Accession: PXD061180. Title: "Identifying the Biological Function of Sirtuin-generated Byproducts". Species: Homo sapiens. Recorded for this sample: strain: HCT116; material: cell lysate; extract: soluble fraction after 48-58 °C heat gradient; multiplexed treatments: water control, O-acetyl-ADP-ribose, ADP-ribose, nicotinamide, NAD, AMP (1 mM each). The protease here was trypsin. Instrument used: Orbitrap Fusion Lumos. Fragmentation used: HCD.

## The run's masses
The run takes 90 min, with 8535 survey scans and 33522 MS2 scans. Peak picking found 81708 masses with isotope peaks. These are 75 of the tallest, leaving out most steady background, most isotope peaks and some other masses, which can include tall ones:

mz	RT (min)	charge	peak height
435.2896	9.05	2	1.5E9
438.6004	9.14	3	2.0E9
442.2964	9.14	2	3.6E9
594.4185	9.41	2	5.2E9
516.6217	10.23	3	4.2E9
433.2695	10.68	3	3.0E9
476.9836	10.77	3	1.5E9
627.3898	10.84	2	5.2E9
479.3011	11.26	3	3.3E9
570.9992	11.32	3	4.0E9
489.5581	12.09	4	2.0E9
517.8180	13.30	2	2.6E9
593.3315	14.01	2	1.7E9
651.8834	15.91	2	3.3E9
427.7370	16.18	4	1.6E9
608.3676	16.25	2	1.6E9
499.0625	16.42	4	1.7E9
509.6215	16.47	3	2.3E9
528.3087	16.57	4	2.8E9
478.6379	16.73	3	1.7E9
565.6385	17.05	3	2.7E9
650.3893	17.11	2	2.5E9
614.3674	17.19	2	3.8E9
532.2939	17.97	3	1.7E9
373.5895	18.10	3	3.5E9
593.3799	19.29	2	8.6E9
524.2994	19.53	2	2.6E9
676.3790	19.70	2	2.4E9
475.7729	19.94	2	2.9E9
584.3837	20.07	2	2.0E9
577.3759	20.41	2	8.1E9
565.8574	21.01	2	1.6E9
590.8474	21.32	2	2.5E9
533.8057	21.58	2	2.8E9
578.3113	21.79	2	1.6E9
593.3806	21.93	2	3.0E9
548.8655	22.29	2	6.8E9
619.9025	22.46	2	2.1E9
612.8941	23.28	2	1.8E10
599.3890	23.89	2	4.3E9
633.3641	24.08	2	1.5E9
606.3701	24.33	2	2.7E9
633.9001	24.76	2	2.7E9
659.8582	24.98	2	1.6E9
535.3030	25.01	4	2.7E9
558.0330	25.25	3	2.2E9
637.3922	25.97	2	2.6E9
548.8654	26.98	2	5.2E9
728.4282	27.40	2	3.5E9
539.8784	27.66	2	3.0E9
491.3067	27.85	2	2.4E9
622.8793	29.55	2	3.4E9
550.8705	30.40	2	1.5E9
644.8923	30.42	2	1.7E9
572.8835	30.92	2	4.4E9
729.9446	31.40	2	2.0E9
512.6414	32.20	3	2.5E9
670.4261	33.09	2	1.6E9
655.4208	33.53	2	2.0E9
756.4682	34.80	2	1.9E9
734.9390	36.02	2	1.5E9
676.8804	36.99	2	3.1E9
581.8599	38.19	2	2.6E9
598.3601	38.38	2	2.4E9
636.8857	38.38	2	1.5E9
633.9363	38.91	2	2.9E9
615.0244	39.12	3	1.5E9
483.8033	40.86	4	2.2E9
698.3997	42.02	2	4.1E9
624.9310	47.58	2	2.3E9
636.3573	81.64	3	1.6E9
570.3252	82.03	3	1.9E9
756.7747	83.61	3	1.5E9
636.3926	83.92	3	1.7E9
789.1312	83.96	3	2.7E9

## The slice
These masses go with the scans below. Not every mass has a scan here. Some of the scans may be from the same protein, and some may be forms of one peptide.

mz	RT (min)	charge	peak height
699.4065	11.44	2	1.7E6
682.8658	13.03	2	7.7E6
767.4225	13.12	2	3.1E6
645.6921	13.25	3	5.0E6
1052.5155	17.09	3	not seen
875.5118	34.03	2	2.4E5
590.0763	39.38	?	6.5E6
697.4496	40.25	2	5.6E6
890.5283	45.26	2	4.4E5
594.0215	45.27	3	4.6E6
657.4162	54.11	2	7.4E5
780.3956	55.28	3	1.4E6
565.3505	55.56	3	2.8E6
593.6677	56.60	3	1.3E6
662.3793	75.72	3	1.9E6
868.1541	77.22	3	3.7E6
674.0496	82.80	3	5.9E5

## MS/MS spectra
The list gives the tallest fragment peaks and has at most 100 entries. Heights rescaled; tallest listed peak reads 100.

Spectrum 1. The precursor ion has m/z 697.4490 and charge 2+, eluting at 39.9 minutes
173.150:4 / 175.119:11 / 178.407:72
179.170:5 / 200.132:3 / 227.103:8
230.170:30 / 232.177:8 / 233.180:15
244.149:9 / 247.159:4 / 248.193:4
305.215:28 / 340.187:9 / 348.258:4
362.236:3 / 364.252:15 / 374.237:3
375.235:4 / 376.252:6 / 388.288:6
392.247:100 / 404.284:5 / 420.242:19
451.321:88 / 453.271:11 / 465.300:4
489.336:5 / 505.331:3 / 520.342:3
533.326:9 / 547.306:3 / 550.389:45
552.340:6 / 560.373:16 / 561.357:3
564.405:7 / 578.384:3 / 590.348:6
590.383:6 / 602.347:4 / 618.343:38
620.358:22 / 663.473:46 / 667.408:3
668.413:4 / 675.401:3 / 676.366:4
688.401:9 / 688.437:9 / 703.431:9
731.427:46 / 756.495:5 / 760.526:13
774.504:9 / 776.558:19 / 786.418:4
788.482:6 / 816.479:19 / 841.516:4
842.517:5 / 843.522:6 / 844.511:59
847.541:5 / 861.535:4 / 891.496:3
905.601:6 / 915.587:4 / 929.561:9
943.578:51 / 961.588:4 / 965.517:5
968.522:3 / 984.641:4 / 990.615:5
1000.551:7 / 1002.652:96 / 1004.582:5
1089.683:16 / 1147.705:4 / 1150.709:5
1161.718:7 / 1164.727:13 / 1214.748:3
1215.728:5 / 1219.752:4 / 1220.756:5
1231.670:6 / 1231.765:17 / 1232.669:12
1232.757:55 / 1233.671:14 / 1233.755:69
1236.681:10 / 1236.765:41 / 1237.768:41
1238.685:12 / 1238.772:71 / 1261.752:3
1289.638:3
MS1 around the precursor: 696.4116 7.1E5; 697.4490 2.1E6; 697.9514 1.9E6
Call: (tmtpro)-SPEILVK(tmtpro) (high)
Source protein: Serine/threonine-protein phosphatase 1 regulatory subunit 10 (PPP1R10, Q96QC0)
Ions assigned: 392.247 b1; 1002.652 y6; 451.321 y1; 844.511 b5; 943.578 b6; 663.473 y3; 731.427 b4; 550.389 y2; 618.343 b3; 305.215 tag ion; 776.558 y4; 364.252 a1; 453.271 internal-PEIL; 340.187 internal-PEI; 703.431 a4; 227.103 internal-PE; 590.348 a3; 552.340 internal-PEILV; 905.601 y5; 915.587 a6; 984.641 y6-18

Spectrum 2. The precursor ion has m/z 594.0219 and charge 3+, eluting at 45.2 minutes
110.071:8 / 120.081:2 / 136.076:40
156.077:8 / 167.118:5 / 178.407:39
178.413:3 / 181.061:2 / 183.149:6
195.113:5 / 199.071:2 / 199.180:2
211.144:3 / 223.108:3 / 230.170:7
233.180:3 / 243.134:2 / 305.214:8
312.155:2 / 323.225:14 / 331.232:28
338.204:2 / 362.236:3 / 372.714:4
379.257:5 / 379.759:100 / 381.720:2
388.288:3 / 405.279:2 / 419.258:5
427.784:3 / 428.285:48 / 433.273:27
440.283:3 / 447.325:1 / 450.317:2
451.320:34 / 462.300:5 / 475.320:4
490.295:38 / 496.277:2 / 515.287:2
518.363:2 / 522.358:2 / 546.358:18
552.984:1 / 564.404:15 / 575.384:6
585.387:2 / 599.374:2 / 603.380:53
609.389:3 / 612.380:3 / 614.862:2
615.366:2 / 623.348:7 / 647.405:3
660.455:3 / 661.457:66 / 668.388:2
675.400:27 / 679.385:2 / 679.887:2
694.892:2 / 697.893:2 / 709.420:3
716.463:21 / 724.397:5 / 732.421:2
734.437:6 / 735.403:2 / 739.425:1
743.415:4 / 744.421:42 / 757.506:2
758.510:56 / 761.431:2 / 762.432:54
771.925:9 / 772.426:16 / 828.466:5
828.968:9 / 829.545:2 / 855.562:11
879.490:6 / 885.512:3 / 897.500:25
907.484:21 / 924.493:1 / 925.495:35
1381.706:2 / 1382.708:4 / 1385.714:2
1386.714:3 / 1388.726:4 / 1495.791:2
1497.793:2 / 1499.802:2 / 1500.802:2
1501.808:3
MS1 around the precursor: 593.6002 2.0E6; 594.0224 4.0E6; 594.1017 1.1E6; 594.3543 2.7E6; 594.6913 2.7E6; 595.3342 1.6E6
Call: (tmtpro)-QLESYPPPLK(tmtpro) (high)
Source protein: Ankyrin repeat and SOCS box protein 6 (ASB6, Q9NWX5)
Ions assigned: 379.759 y4^2; 661.457 y3; 758.510 y4; 762.432 b4; 428.285 y5^2; 744.421 b4-18; 136.076 imm. Y; 925.495 b5; 451.320 y1; 331.232 y3^2; 675.400 b3; 433.273 b1; 897.500 a5; 907.484 b5-18; 546.358 b2; 564.404 y2; 855.562 y5; 305.214 tag ion; 183.149 internal-PL-28; 734.437 a4; 167.118 internal-PP-28; 195.113 internal-PP; 647.405 a3; 211.144 internal-PL; 518.363 a2; 405.279 a1; 243.134 internal-LE

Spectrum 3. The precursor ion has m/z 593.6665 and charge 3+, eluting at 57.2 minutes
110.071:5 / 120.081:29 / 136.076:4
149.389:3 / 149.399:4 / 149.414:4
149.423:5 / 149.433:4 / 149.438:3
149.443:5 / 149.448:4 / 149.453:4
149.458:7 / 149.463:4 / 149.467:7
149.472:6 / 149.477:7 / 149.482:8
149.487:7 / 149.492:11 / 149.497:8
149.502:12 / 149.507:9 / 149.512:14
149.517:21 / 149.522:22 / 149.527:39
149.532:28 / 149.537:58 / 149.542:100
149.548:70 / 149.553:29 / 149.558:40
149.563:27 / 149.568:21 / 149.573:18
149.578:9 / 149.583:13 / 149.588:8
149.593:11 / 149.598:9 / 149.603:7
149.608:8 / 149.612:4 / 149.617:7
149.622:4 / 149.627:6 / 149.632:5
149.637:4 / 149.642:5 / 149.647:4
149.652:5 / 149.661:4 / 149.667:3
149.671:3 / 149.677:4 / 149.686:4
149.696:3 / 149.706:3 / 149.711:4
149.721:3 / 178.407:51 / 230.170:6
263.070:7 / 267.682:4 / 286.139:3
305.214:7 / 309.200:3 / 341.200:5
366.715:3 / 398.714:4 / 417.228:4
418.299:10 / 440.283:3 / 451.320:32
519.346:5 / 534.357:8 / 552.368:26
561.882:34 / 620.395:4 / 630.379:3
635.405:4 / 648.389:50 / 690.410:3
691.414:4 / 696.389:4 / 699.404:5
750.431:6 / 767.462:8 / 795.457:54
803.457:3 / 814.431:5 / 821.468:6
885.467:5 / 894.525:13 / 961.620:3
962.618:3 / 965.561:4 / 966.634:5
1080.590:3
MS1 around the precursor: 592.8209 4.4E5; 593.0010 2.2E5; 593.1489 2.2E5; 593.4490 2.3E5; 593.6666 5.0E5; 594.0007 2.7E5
Call: (tmtpro)-LTEFVADM(ox)TK(tmtpro) (high)
Source protein: Nucleosome-remodeling factor subunit BPTF (BPTF, Q12830)
Ions assigned: 795.457 b4; 648.389 b3; 451.320 y1; 120.081 imm. F; 552.368 y2; 894.525 b5; 418.299 b1; 767.462 a4; 534.357 y2-18; 305.214 tag ion; 821.468 y5-64; 750.431 y4-64; 519.346 b2; 699.404 y3; 341.200 y3-18^2; 885.467 y5; 814.431 y4; 635.405 y3-64; 965.561 b6; 267.682 y2-18^2; 620.395 a3; 398.714 y4-18^2; 1080.590 b7; 630.379 b3-18; 286.139 internal-VAD

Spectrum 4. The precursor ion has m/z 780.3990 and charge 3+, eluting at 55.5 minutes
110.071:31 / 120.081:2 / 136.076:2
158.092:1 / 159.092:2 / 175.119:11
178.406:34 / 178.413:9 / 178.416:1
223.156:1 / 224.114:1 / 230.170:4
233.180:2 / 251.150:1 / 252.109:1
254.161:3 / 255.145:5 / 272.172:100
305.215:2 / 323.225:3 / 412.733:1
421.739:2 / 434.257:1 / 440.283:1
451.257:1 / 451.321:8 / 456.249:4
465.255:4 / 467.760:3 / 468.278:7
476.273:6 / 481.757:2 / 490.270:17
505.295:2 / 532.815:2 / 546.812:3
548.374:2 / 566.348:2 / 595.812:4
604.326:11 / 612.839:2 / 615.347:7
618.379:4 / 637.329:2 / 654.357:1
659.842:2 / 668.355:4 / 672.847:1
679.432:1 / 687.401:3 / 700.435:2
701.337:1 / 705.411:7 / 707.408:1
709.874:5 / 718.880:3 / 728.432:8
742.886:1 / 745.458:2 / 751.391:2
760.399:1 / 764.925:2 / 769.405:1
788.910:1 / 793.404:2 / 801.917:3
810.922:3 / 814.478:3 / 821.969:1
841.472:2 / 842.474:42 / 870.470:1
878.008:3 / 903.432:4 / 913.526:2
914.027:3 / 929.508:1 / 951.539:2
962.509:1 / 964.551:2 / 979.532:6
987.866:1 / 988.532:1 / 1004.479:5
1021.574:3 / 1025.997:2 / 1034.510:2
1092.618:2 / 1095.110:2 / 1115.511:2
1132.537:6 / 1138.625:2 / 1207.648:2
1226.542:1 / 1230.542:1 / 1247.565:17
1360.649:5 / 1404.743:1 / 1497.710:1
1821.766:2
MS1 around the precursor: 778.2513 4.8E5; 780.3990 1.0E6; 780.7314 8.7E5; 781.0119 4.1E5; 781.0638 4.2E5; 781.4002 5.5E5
Call: (tmtpro)-YFLNHIDQTTTWQDPR (high)
Source protein: Transcriptional coactivator YAP1 (YAP1, P46937)
Ions assigned: 272.172 y2; 842.474 b4; 110.071 imm. H; 490.270 b5^2; 1247.565 y10; 175.119 y1; 604.326 b7^2; 728.432 b3; 615.347 b2; 468.278 b1; 1132.537 y9; 979.532 b5; 1360.649 y11; 1004.479 y8; 255.145 y2-17; 709.874 b9-18^2; 595.812 b7-17^2; 903.432 y7; 668.355 b8^2; 814.478 a4; 546.812 b6^2; 810.922 b11-18^2; 718.880 b9^2; 254.161 y2-18; 305.215 tag ion; 1115.511 y9-17; 481.757 b5-17^2; 1034.510 b14^2; 120.081 imm. F; 951.539 a5; 159.092 imm. W; 1092.618 b6; 700.435 a3; 1025.997 b14-17^2; 1207.648 b7; 659.842 b8-17^2; 136.076 imm. Y; 1497.710 y12; 440.283 a1; 223.156 internal-HI-28; 962.509 b5-17; 1230.542 y10-17; 224.114 internal-NH-28; 701.337 y5; 760.399 b10-18^2; 158.092 y1-17; 252.109 internal-NH; 769.405 b10^2; 251.150 internal-HI
Apparently also in the isolation window: (tmtpro)-EALSHSFNTAIIPRPEGNAQLDK(tmtpro), 4+, precursor 779.93. Ions: 451.321 y1; 505.295 b2; 566.348 y2; 618.379 b3; 679.432 y3; 705.411 b4; 929.508 b6

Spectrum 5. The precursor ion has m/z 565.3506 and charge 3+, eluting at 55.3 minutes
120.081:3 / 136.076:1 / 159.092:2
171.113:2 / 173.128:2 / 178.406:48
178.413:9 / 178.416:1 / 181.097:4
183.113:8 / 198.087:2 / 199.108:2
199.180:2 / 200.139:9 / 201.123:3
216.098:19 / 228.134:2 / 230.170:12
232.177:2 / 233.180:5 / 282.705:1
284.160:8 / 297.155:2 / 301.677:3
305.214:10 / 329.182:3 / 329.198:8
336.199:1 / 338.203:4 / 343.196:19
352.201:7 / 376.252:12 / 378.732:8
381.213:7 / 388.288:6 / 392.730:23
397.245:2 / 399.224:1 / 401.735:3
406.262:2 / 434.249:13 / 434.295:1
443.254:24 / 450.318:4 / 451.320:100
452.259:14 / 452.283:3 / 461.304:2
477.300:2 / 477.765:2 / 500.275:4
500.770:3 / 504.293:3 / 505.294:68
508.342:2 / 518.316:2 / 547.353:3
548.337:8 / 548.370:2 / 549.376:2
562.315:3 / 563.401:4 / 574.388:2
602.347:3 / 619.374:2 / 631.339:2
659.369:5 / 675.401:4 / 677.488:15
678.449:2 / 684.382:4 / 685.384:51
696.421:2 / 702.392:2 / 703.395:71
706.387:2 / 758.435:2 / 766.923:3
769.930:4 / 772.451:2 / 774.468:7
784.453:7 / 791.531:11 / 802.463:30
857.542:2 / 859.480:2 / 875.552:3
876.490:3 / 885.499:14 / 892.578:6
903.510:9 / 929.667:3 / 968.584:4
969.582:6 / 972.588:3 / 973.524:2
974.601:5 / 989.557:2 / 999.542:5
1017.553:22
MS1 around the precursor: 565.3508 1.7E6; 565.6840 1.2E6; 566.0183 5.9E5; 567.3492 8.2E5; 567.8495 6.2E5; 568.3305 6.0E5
Call: (tmtpro)-AEPTVTNILK(tmtpro) (high)
Source protein: Mediator of RNA polymerase II transcription subunit 24 (MED24, O75448)
Ions assigned: 451.320 y1; 703.395 b4; 505.294 b2; 685.384 b4-18; 802.463 b5; 1017.553 b7; 216.098 internal-TN; 677.488 y3; 885.499 b6-18; 376.252 b1; 791.531 y4; 305.214 tag ion; 200.139 internal-NI-28; 903.510 b6; 183.113 internal-TV-18; 784.453 b5-18; 774.468 a5; 892.578 y5; 999.542 b7-18; 675.401 a4; 181.097 internal-PT-18; 875.552 y5-17; 201.123 internal-TV; 329.182 internal-TNI; 602.347 b3; 477.300 a2; 171.113 internal-PT-28; 989.557 a7; 198.087 internal-TN-18; 173.128 internal-TV-28; 228.134 internal-NI; 199.108 internal-PT; 399.224 internal-PTVT; 434.295 y1-17; 282.705 y2^2

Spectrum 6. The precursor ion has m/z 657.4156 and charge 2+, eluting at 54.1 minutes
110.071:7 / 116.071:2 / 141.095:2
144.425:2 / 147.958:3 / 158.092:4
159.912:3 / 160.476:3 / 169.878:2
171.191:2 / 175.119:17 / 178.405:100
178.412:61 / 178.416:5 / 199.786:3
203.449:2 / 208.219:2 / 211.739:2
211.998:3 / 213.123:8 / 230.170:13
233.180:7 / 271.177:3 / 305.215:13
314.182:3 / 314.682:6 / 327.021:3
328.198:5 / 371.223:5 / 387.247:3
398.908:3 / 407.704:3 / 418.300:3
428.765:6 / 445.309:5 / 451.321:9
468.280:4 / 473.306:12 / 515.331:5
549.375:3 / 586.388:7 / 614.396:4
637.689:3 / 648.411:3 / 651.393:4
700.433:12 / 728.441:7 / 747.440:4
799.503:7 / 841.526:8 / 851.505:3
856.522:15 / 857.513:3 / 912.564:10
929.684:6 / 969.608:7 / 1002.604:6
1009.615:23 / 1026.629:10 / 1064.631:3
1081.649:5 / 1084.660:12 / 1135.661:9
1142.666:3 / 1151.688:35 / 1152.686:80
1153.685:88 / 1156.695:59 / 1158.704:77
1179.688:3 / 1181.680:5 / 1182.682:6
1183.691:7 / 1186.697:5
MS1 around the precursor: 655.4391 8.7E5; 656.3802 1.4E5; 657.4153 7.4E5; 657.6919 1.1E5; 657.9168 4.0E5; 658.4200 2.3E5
Call: (tmtpro)-APLNVNLIR (medium); alternatively (tmtpro)-PALNVNLIR (very low)
Source protein: Proto-oncogene tyrosine-protein kinase ROS (ROS1, P08922), if the peptide is right
Ions assigned for the leading candidate: 175.119 y1; 305.215 tag ion; 700.433 b4; 473.306 b2; 1026.629 b7; 841.526 y7; 799.503 b5; 586.388 b3; 728.441 y6; 445.309 a2; 515.331 y4; 614.396 y5; 158.092 y1-17; 648.411 p-18^2; 271.177 y2-17

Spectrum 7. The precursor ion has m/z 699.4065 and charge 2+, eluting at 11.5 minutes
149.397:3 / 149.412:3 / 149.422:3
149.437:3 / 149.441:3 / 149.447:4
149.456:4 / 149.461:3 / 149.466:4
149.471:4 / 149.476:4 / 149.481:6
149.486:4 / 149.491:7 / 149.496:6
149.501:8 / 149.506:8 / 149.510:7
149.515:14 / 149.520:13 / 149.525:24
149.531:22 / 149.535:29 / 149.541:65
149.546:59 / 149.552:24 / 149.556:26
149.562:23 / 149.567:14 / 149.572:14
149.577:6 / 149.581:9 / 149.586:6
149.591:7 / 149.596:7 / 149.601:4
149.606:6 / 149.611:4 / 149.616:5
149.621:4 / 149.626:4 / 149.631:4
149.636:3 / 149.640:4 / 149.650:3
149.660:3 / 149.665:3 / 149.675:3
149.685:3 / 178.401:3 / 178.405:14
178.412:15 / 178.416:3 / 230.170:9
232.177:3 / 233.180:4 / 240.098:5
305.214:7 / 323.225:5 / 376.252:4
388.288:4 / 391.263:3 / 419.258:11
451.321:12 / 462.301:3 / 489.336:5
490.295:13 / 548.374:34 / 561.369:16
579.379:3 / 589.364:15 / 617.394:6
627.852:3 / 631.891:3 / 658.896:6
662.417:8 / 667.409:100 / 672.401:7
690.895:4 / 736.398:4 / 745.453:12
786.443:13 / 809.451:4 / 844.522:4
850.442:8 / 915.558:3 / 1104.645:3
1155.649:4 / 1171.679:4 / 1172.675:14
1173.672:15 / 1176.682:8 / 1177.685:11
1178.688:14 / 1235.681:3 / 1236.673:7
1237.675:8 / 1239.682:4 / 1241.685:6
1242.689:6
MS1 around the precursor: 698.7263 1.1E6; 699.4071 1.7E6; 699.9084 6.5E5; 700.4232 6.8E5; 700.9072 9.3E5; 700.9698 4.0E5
Call: (tmtpro)-NAVM(ox)NPK(tmtpro) (fairly high)
Source protein: Transcriptional coactivator YAP1 (YAP1, P46937)
Ions assigned: 667.409 p-64^2; 548.374 y2; 561.369 a3; 589.364 b3; 786.443 b5-64; 490.295 b2; 451.321 y1; 745.453 y4-64; 419.258 b1; 850.442 b5; 662.417 y3; 672.401 b4-64; 305.214 tag ion; 844.522 y5-64; 690.895 p-17^2; 736.398 b4; 809.451 y4; 462.301 a2; 391.263 a1; 915.558 y6-64

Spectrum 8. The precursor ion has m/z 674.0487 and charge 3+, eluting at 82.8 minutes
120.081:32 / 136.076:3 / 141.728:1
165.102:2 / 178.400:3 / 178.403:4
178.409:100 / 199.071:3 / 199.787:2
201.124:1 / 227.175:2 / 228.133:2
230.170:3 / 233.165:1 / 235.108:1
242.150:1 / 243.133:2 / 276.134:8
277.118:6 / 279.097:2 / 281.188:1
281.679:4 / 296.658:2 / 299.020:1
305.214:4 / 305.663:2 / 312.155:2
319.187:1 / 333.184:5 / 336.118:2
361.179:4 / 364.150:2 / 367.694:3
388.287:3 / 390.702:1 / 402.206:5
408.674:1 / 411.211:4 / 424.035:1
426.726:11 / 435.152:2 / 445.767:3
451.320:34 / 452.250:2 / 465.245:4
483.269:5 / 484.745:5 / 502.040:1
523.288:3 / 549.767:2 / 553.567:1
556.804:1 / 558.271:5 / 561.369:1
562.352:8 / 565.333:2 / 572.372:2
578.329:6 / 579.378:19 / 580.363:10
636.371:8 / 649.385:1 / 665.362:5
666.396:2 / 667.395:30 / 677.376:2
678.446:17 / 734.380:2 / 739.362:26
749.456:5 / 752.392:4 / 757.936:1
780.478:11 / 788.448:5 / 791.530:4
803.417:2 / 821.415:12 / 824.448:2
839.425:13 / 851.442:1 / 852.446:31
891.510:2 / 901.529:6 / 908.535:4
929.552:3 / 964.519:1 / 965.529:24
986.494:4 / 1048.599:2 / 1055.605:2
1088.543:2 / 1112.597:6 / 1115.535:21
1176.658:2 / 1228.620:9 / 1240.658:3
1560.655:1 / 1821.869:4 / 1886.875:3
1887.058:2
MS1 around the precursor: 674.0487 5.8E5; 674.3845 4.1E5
Call: (tmtpro)-M(ox)ASELLFQLSEK(tmtpro) (high)
Source protein: Zinc finger protein 827 (ZNF827, Q17R98)
Ions assigned: 451.320 y1; 120.081 imm. F; 852.446 b5; 667.395 y3; 739.362 b4; 965.529 b6; 780.478 y4; 580.363 y2; 562.352 y2-18; 901.529 b6-64; 1112.597 b7; 788.448 b5-64; 908.535 y5; 305.214 tag ion; 281.679 y2-18^2; 523.288 b2; 445.767 y5-18^2; 1240.658 b8; 824.448 a5; 1048.599 b7-64; 452.250 b1; 1055.605 y6; 1176.658 b8-64; 891.510 y5-17; 649.385 y3-18

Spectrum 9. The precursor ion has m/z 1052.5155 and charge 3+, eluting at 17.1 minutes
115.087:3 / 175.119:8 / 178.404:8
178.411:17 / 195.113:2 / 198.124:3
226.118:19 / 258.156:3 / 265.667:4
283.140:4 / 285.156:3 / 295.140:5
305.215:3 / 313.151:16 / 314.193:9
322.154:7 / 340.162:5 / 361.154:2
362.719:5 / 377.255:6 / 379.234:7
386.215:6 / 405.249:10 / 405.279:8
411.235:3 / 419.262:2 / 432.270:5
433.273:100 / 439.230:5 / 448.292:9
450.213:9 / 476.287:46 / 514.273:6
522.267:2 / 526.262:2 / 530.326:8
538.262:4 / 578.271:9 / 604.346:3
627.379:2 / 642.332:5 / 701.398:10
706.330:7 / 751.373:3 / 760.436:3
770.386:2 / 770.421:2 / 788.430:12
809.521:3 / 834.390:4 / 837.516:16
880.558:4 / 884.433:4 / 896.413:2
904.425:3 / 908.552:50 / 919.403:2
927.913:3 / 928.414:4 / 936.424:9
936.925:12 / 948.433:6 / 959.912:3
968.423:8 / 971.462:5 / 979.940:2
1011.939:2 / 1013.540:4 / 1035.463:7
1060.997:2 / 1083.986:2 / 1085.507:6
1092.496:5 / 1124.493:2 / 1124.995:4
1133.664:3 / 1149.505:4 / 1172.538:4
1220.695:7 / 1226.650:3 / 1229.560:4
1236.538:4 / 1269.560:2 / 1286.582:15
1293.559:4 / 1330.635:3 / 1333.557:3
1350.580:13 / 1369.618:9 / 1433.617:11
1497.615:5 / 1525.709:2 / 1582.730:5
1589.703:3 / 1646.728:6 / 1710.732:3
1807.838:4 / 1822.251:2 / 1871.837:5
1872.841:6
Call: (tmtpro)-QPPPLAPQSPQGGVM(ox)GGSNSNQQQQM(ox)R (high)
Source protein: Transcriptional coactivator YAP1 (YAP1, P46937)
Ions assigned: 433.273 b1; 908.552 b6; 476.287 internal-PPPLA; 226.118 internal-PQ; 837.516 b5; 313.151 internal-PQS; 1286.582 y12-64; 1350.580 y12; 936.925 y18-64^2 iso1; 1433.617 y13-64; 405.249 internal-PPPL; 578.271 y4; 936.424 y18-64^2; 450.213 y3; 530.326 b2; 175.119 y1; 968.423 y18^2; 405.279 a1; 706.330 y5; 322.154 y2; 1035.463 y8; 379.234 internal-PPLA; 1220.695 b9; 514.273 y4-64; 1872.841 y18-64 iso1; 1085.507 y9-64; 1646.728 y16-64; 948.433 y7; 386.215 y3-64; 971.462 y8-64; 295.140 internal-PQS-18; 1497.615 y13; 642.332 y5-64; 340.162 internal-PQGG; 1092.496 y21-64^2; 439.230 internal-PQGGV; 1871.837 y18-64; 834.390 y6; 1124.995 y21^2 iso1; 1149.505 y9; 1172.538 y10-64; 283.140 internal-PQG; 1236.538 y10; 884.433 y7-64; 880.558 a6; 538.262 internal-PQSPQ; 1229.560 y11-64; 1293.559 y11; 1133.664 b8; 809.521 a5; 305.215 tag ion; 604.346 internal-PPLAPQ; 198.124 internal-PQ-28; 1589.703 y15-64; 959.912 y18-17^2; 1333.557 y12-17; 1710.732 y16; 258.156 y2-64; 979.940 y19-64^2; 1124.493 y21^2; 1011.939 y19^2; 361.154 internal-GGVM(ox); 627.379 b3; 195.113 internal-PP; 770.386 y6-64

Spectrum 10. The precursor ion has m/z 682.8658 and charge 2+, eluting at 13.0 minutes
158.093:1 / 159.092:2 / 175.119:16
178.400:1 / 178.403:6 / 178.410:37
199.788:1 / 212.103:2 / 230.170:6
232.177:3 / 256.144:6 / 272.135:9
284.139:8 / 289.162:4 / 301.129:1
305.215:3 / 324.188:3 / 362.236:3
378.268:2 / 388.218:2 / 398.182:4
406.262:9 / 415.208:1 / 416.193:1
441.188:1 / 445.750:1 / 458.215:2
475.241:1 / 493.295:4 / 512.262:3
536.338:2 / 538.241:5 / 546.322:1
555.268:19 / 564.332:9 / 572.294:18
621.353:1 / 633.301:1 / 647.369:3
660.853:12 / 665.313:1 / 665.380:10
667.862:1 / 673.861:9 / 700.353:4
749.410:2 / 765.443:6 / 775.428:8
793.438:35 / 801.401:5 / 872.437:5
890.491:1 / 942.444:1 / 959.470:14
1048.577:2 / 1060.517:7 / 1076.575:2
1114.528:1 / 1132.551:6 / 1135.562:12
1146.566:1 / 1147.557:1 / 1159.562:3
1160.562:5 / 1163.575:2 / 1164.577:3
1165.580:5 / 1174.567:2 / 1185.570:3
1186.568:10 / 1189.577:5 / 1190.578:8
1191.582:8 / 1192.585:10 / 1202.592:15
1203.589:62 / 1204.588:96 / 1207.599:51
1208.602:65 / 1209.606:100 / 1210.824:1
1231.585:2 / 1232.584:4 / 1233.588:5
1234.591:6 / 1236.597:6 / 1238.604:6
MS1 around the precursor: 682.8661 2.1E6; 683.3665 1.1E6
Call: (tmtpro)-TSATQPWNR (high)
Source protein: TELO2-interacting protein 1 homolog (TTI1, O43156)
Ions assigned: 793.438 b5; 555.268 y4-17; 572.294 y4; 175.119 y1; 959.470 y8; 665.380 b4; 673.861 p-18^2; 406.262 b1; 564.332 b3; 272.135 y2-17; 775.428 b5-18; 765.443 a5; 872.437 y7; 801.401 y6; 398.182 internal-PWN; 493.295 b2; 289.162 y2; 700.353 y5; 305.215 tag ion; 647.369 b4-18; 536.338 a3; 458.215 y3-17; 378.268 a1; 1076.575 b7; 1048.577 a7; 159.092 imm. W; 475.241 y3; 158.093 y1-17; 942.444 y8-17; 890.491 b6; 546.322 b3-18

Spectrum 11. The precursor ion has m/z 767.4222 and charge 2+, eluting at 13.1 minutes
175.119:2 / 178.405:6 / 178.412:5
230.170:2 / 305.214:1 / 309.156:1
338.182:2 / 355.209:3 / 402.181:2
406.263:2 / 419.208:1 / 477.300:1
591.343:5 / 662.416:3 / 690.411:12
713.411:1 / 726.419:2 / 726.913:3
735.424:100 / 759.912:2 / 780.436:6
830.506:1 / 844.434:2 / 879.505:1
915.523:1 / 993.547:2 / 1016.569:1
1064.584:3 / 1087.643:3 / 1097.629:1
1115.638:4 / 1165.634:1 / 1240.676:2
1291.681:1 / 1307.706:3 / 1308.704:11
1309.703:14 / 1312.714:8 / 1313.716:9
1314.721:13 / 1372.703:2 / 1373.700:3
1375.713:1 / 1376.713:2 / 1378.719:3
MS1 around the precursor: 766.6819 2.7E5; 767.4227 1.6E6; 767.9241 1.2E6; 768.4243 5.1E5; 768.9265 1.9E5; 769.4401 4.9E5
Call: (tmtpro)-TANVPQTVPM(ox)R (fairly high)
Source protein: Transcriptional coactivator YAP1 (YAP1, P46937)
Ions assigned: 735.424 p-64^2; 690.411 b4; 780.436 y7-64; 591.343 b3; 1115.638 b8; 1064.584 y10-64; 355.209 y3-64; 662.416 a4; 1087.643 a8; 175.119 y1; 406.263 b1; 402.181 y3-17; 993.547 y9-64; 844.434 y7; 419.208 y3; 477.300 b2; 305.214 tag ion; 1016.569 b7; 879.505 y8-64; 915.523 b6; 1097.629 b8-18

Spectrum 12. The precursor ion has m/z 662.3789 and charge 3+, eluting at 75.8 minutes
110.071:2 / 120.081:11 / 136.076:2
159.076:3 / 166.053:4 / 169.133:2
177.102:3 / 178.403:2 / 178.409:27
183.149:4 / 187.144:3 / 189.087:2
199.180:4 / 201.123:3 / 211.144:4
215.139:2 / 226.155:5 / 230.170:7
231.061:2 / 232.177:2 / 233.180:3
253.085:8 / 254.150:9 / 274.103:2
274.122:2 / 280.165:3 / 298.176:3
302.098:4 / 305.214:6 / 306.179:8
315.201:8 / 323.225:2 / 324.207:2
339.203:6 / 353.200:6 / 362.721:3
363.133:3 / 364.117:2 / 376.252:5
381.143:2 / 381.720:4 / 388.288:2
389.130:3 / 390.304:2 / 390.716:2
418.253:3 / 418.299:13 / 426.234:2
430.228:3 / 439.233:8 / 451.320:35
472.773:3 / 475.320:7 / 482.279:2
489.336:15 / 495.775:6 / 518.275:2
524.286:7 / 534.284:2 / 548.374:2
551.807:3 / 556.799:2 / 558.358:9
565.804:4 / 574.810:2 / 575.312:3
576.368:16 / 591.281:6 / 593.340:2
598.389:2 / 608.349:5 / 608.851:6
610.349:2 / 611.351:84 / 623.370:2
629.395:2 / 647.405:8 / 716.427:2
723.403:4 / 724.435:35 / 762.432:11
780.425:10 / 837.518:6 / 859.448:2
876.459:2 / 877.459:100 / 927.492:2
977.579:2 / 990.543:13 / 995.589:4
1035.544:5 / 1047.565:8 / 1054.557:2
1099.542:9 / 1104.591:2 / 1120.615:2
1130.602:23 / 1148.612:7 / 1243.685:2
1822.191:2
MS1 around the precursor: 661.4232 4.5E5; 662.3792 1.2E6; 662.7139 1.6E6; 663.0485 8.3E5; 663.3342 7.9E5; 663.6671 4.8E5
Call: (tmtpro)-LASADDIGTLIC(cam)K(tmtpro) (high)
Source protein: Nucleosome-remodeling factor subunit BPTF (BPTF, Q12830)
Ions assigned: 877.459 b6; 611.351 y2; 724.435 y3; 451.320 y1; 1130.602 b9-18; 576.368 b3; 489.336 b2; 990.543 b7; 418.299 b1; 762.432 b5; 558.358 b3-18; 647.405 b4; 1047.565 b8; 306.179 y2^2; 1148.612 b9; 305.214 tag ion; 837.518 y4; 995.589 y6; 302.098 internal-ADD; 362.721 y3^2; 389.130 internal-SADD; 159.076 internal-AS; 187.144 internal-TL-28; 231.061 internal-DD; 215.139 internal-TL; 859.448 b6-18; 548.374 a3; 1243.685 b10-18; 1120.615 a9; 977.579 y6-18; 274.122 internal-IC(cam); 274.103 internal-SAD; 390.304 a1; 593.340 y2-18; 629.395 b4-18

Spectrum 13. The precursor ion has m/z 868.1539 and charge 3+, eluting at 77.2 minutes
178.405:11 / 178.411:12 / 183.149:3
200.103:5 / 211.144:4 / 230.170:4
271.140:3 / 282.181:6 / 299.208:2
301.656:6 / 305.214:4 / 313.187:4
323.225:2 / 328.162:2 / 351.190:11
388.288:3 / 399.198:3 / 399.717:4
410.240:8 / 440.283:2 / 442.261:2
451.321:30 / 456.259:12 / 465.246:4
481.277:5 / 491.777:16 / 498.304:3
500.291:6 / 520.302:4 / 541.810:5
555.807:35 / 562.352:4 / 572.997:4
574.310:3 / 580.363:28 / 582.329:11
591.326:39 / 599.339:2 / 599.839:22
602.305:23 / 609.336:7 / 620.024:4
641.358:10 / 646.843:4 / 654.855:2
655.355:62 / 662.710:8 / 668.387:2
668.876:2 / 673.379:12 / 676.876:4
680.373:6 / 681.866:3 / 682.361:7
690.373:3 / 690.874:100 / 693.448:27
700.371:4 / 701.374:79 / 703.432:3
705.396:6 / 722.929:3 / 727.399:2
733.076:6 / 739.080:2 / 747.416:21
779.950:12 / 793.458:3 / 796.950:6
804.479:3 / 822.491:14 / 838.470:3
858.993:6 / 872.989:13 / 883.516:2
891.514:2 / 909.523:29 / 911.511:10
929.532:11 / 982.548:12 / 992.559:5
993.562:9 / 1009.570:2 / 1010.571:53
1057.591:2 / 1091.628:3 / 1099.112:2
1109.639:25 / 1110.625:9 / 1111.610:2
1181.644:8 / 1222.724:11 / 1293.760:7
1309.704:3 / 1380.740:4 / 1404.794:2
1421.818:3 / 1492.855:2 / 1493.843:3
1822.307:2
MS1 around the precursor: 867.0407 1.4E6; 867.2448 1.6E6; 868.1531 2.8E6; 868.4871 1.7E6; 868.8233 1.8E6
Call: (tmtpro)-C(cam)HVPLAQAQALVTSELEK(tmtpro) (high)
Source protein: Protein FAM136A (FAM136A, Q96C01)
Ions assigned: 690.874 b10^2; 701.374 b3; 655.355 b9^2; 1010.571 y6; 591.326 b8^2; 555.807 b7^2; 451.321 y1; 909.523 y5; 580.363 y2; 693.448 y3; 1109.639 y7; 602.305 b2; 747.416 b11^2; 491.777 b6^2; 822.491 y4; 673.379 a3; 982.548 b6; 456.259 b5^2; 1222.724 y8; 351.190 b3^2; 911.511 b5; 410.240 internal-PLAQ; 1181.644 b8; 682.361 b10-17^2; 1293.760 y9; 609.336 internal-PLAQAQ; 796.950 b12^2; 282.181 internal-PLA; 301.656 b2^2; 992.559 y6-18; 481.277 internal-PLAQA; 200.103 internal-AQ; 465.246 b1; 646.843 b9-17^2; 211.144 internal-PL; 1380.740 b10; 313.187 internal-LAQ; 562.352 y2-18; 399.717 b4^2; 305.214 tag ion; 183.149 internal-PL-28; 271.140 internal-AQA; 399.198 internal-AQAQ; 681.866 b10-18^2; 804.479 y4-18; 1421.818 y10; 574.310 a2; 1091.628 y7-18; 838.470 b13-18^2; 1309.704 b9; 1492.855 y11; 328.162 internal-QAQ; 891.514 y5-18; 883.516 a5; 1404.794 y10-17

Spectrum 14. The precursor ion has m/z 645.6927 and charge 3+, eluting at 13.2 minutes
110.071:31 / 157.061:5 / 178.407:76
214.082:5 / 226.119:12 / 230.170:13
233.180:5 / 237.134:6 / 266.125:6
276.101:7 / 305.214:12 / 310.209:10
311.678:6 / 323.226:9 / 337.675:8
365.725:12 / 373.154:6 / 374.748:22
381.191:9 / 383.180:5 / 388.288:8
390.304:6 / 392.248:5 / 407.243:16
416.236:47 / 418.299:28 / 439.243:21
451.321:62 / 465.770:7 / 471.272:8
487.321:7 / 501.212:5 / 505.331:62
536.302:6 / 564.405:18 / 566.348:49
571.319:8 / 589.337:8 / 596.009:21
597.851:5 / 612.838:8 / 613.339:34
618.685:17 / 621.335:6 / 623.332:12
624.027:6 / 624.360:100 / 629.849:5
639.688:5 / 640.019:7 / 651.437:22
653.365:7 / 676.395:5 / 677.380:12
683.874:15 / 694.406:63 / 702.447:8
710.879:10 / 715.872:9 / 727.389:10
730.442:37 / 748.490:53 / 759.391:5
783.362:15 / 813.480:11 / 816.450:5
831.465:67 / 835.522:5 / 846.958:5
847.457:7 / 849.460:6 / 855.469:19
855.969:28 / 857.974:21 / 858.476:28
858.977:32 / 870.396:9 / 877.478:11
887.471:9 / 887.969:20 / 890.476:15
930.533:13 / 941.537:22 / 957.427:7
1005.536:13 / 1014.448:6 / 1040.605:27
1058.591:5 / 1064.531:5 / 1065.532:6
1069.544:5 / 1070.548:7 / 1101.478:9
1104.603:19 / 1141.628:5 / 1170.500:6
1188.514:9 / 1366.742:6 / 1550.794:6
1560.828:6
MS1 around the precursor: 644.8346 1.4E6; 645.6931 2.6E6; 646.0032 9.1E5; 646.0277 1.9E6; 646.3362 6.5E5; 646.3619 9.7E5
Call: (tmtpro)-LSPQM(ox)QVHQDK(tmtpro) (high)
Source protein: Nucleosome-remodeling factor subunit BPTF (BPTF, Q12830)
Ions assigned: 624.360 p-64^3; 831.465 y4; 694.406 y3; 451.321 y1; 505.331 b2; 566.348 y2; 416.236 y4^2; 730.442 b4; 110.071 imm. H; 418.299 b1; 1040.605 b7-64; 941.537 b6-64; 1104.603 b7; 683.874 y9-64^2; 1005.536 b6; 930.533 y5; 677.380 y3-17; 305.214 tag ion; 877.478 b5; 813.480 b5-64; 727.389 y10-64^2; 715.872 y9^2; 702.447 a4; 465.770 y5^2; 487.321 b2-18; 640.019 p-17^3; 621.335 b8^2; 1366.742 y9-64; 373.154 internal-PQM(ox); 390.304 a1; 1058.591 y6; 501.212 internal-PQM(ox)Q; 759.391 y10^2; 639.688 p-18^3; 1141.628 y7-64; 676.395 y3-18

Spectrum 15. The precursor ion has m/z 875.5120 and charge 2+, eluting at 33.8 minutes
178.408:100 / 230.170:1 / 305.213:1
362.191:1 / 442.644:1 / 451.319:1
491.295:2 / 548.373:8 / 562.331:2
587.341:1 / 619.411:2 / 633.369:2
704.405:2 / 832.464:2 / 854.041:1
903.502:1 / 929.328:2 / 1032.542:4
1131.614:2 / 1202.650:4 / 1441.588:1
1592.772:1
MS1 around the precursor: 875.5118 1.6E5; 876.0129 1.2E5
Call: (tmtpro)-WAAAQAEVAPK(tmtpro) (high)
Source protein: Nucleosome-remodeling factor subunit BPTF (BPTF, Q12830)
Ions assigned: 548.373 y2; 1032.542 b7; 1202.650 b9; 832.464 b5; 619.411 y3; 562.331 b2; 633.369 b3; 1131.614 b8; 491.295 b1; 704.405 b4; 305.213 tag ion; 903.502 b6; 451.319 y1

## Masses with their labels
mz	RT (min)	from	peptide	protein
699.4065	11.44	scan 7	(tmtpro)-NAVM(ox)NPK(tmtpro)	YAP1
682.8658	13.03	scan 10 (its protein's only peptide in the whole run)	(tmtpro)-TSATQPWNR	TTI1 (rests on one peptide)
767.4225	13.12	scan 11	(tmtpro)-TANVPQTVPM(ox)R	YAP1
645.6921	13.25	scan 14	(tmtpro)-LSPQM(ox)QVHQDK(tmtpro)	BPTF
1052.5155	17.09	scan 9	(tmtpro)-QPPPLAPQSPQGGVM(ox)GGSNSNQQQQM(ox)R	YAP1
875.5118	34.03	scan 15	(tmtpro)-WAAAQAEVAPK(tmtpro)	BPTF
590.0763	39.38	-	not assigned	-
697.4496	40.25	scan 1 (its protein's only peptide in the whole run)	(tmtpro)-SPEILVK(tmtpro)	PPP1R10 (rests on one peptide)
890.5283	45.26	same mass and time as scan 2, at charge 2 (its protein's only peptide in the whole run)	(tmtpro)-QLESYPPPLK(tmtpro)	ASB6 (rests on one peptide)
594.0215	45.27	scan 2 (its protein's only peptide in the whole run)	(tmtpro)-QLESYPPPLK(tmtpro)	ASB6 (rests on one peptide)
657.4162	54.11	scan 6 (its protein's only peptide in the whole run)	(tmtpro)-APLNVNLIR (uncertain)	ROS1, if the peptide is right (rests on one peptide)
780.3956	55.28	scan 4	(tmtpro)-YFLNHIDQTTTWQDPR	YAP1
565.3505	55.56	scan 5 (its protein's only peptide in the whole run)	(tmtpro)-AEPTVTNILK(tmtpro)	MED24 (rests on one peptide)
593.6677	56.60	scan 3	(tmtpro)-LTEFVADM(ox)TK(tmtpro)	BPTF
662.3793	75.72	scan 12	(tmtpro)-LASADDIGTLIC(cam)K(tmtpro)	BPTF
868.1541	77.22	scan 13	(tmtpro)-C(cam)HVPLAQAQALVTSELEK(tmtpro)	FAM136A
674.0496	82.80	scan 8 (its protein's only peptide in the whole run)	(tmtpro)-M(ox)ASELLFQLSEK(tmtpro)	ZNF827 (rests on one peptide)

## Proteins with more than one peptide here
- Scans 3, 12, 14 and 15: 4 peptides of Nucleosome-remodeling factor subunit BPTF (BPTF, Q12830). These scans cover residues 51-61, 1346-1358, 2369-2379 and 2989-2998 of its 3046 residues.
- Scans 4, 7, 9 and 11: 4 peptides of Transcriptional coactivator YAP1 (YAP1, P46937). These scans cover residues 70-87, 188-203 and 281-307 of its 504 residues.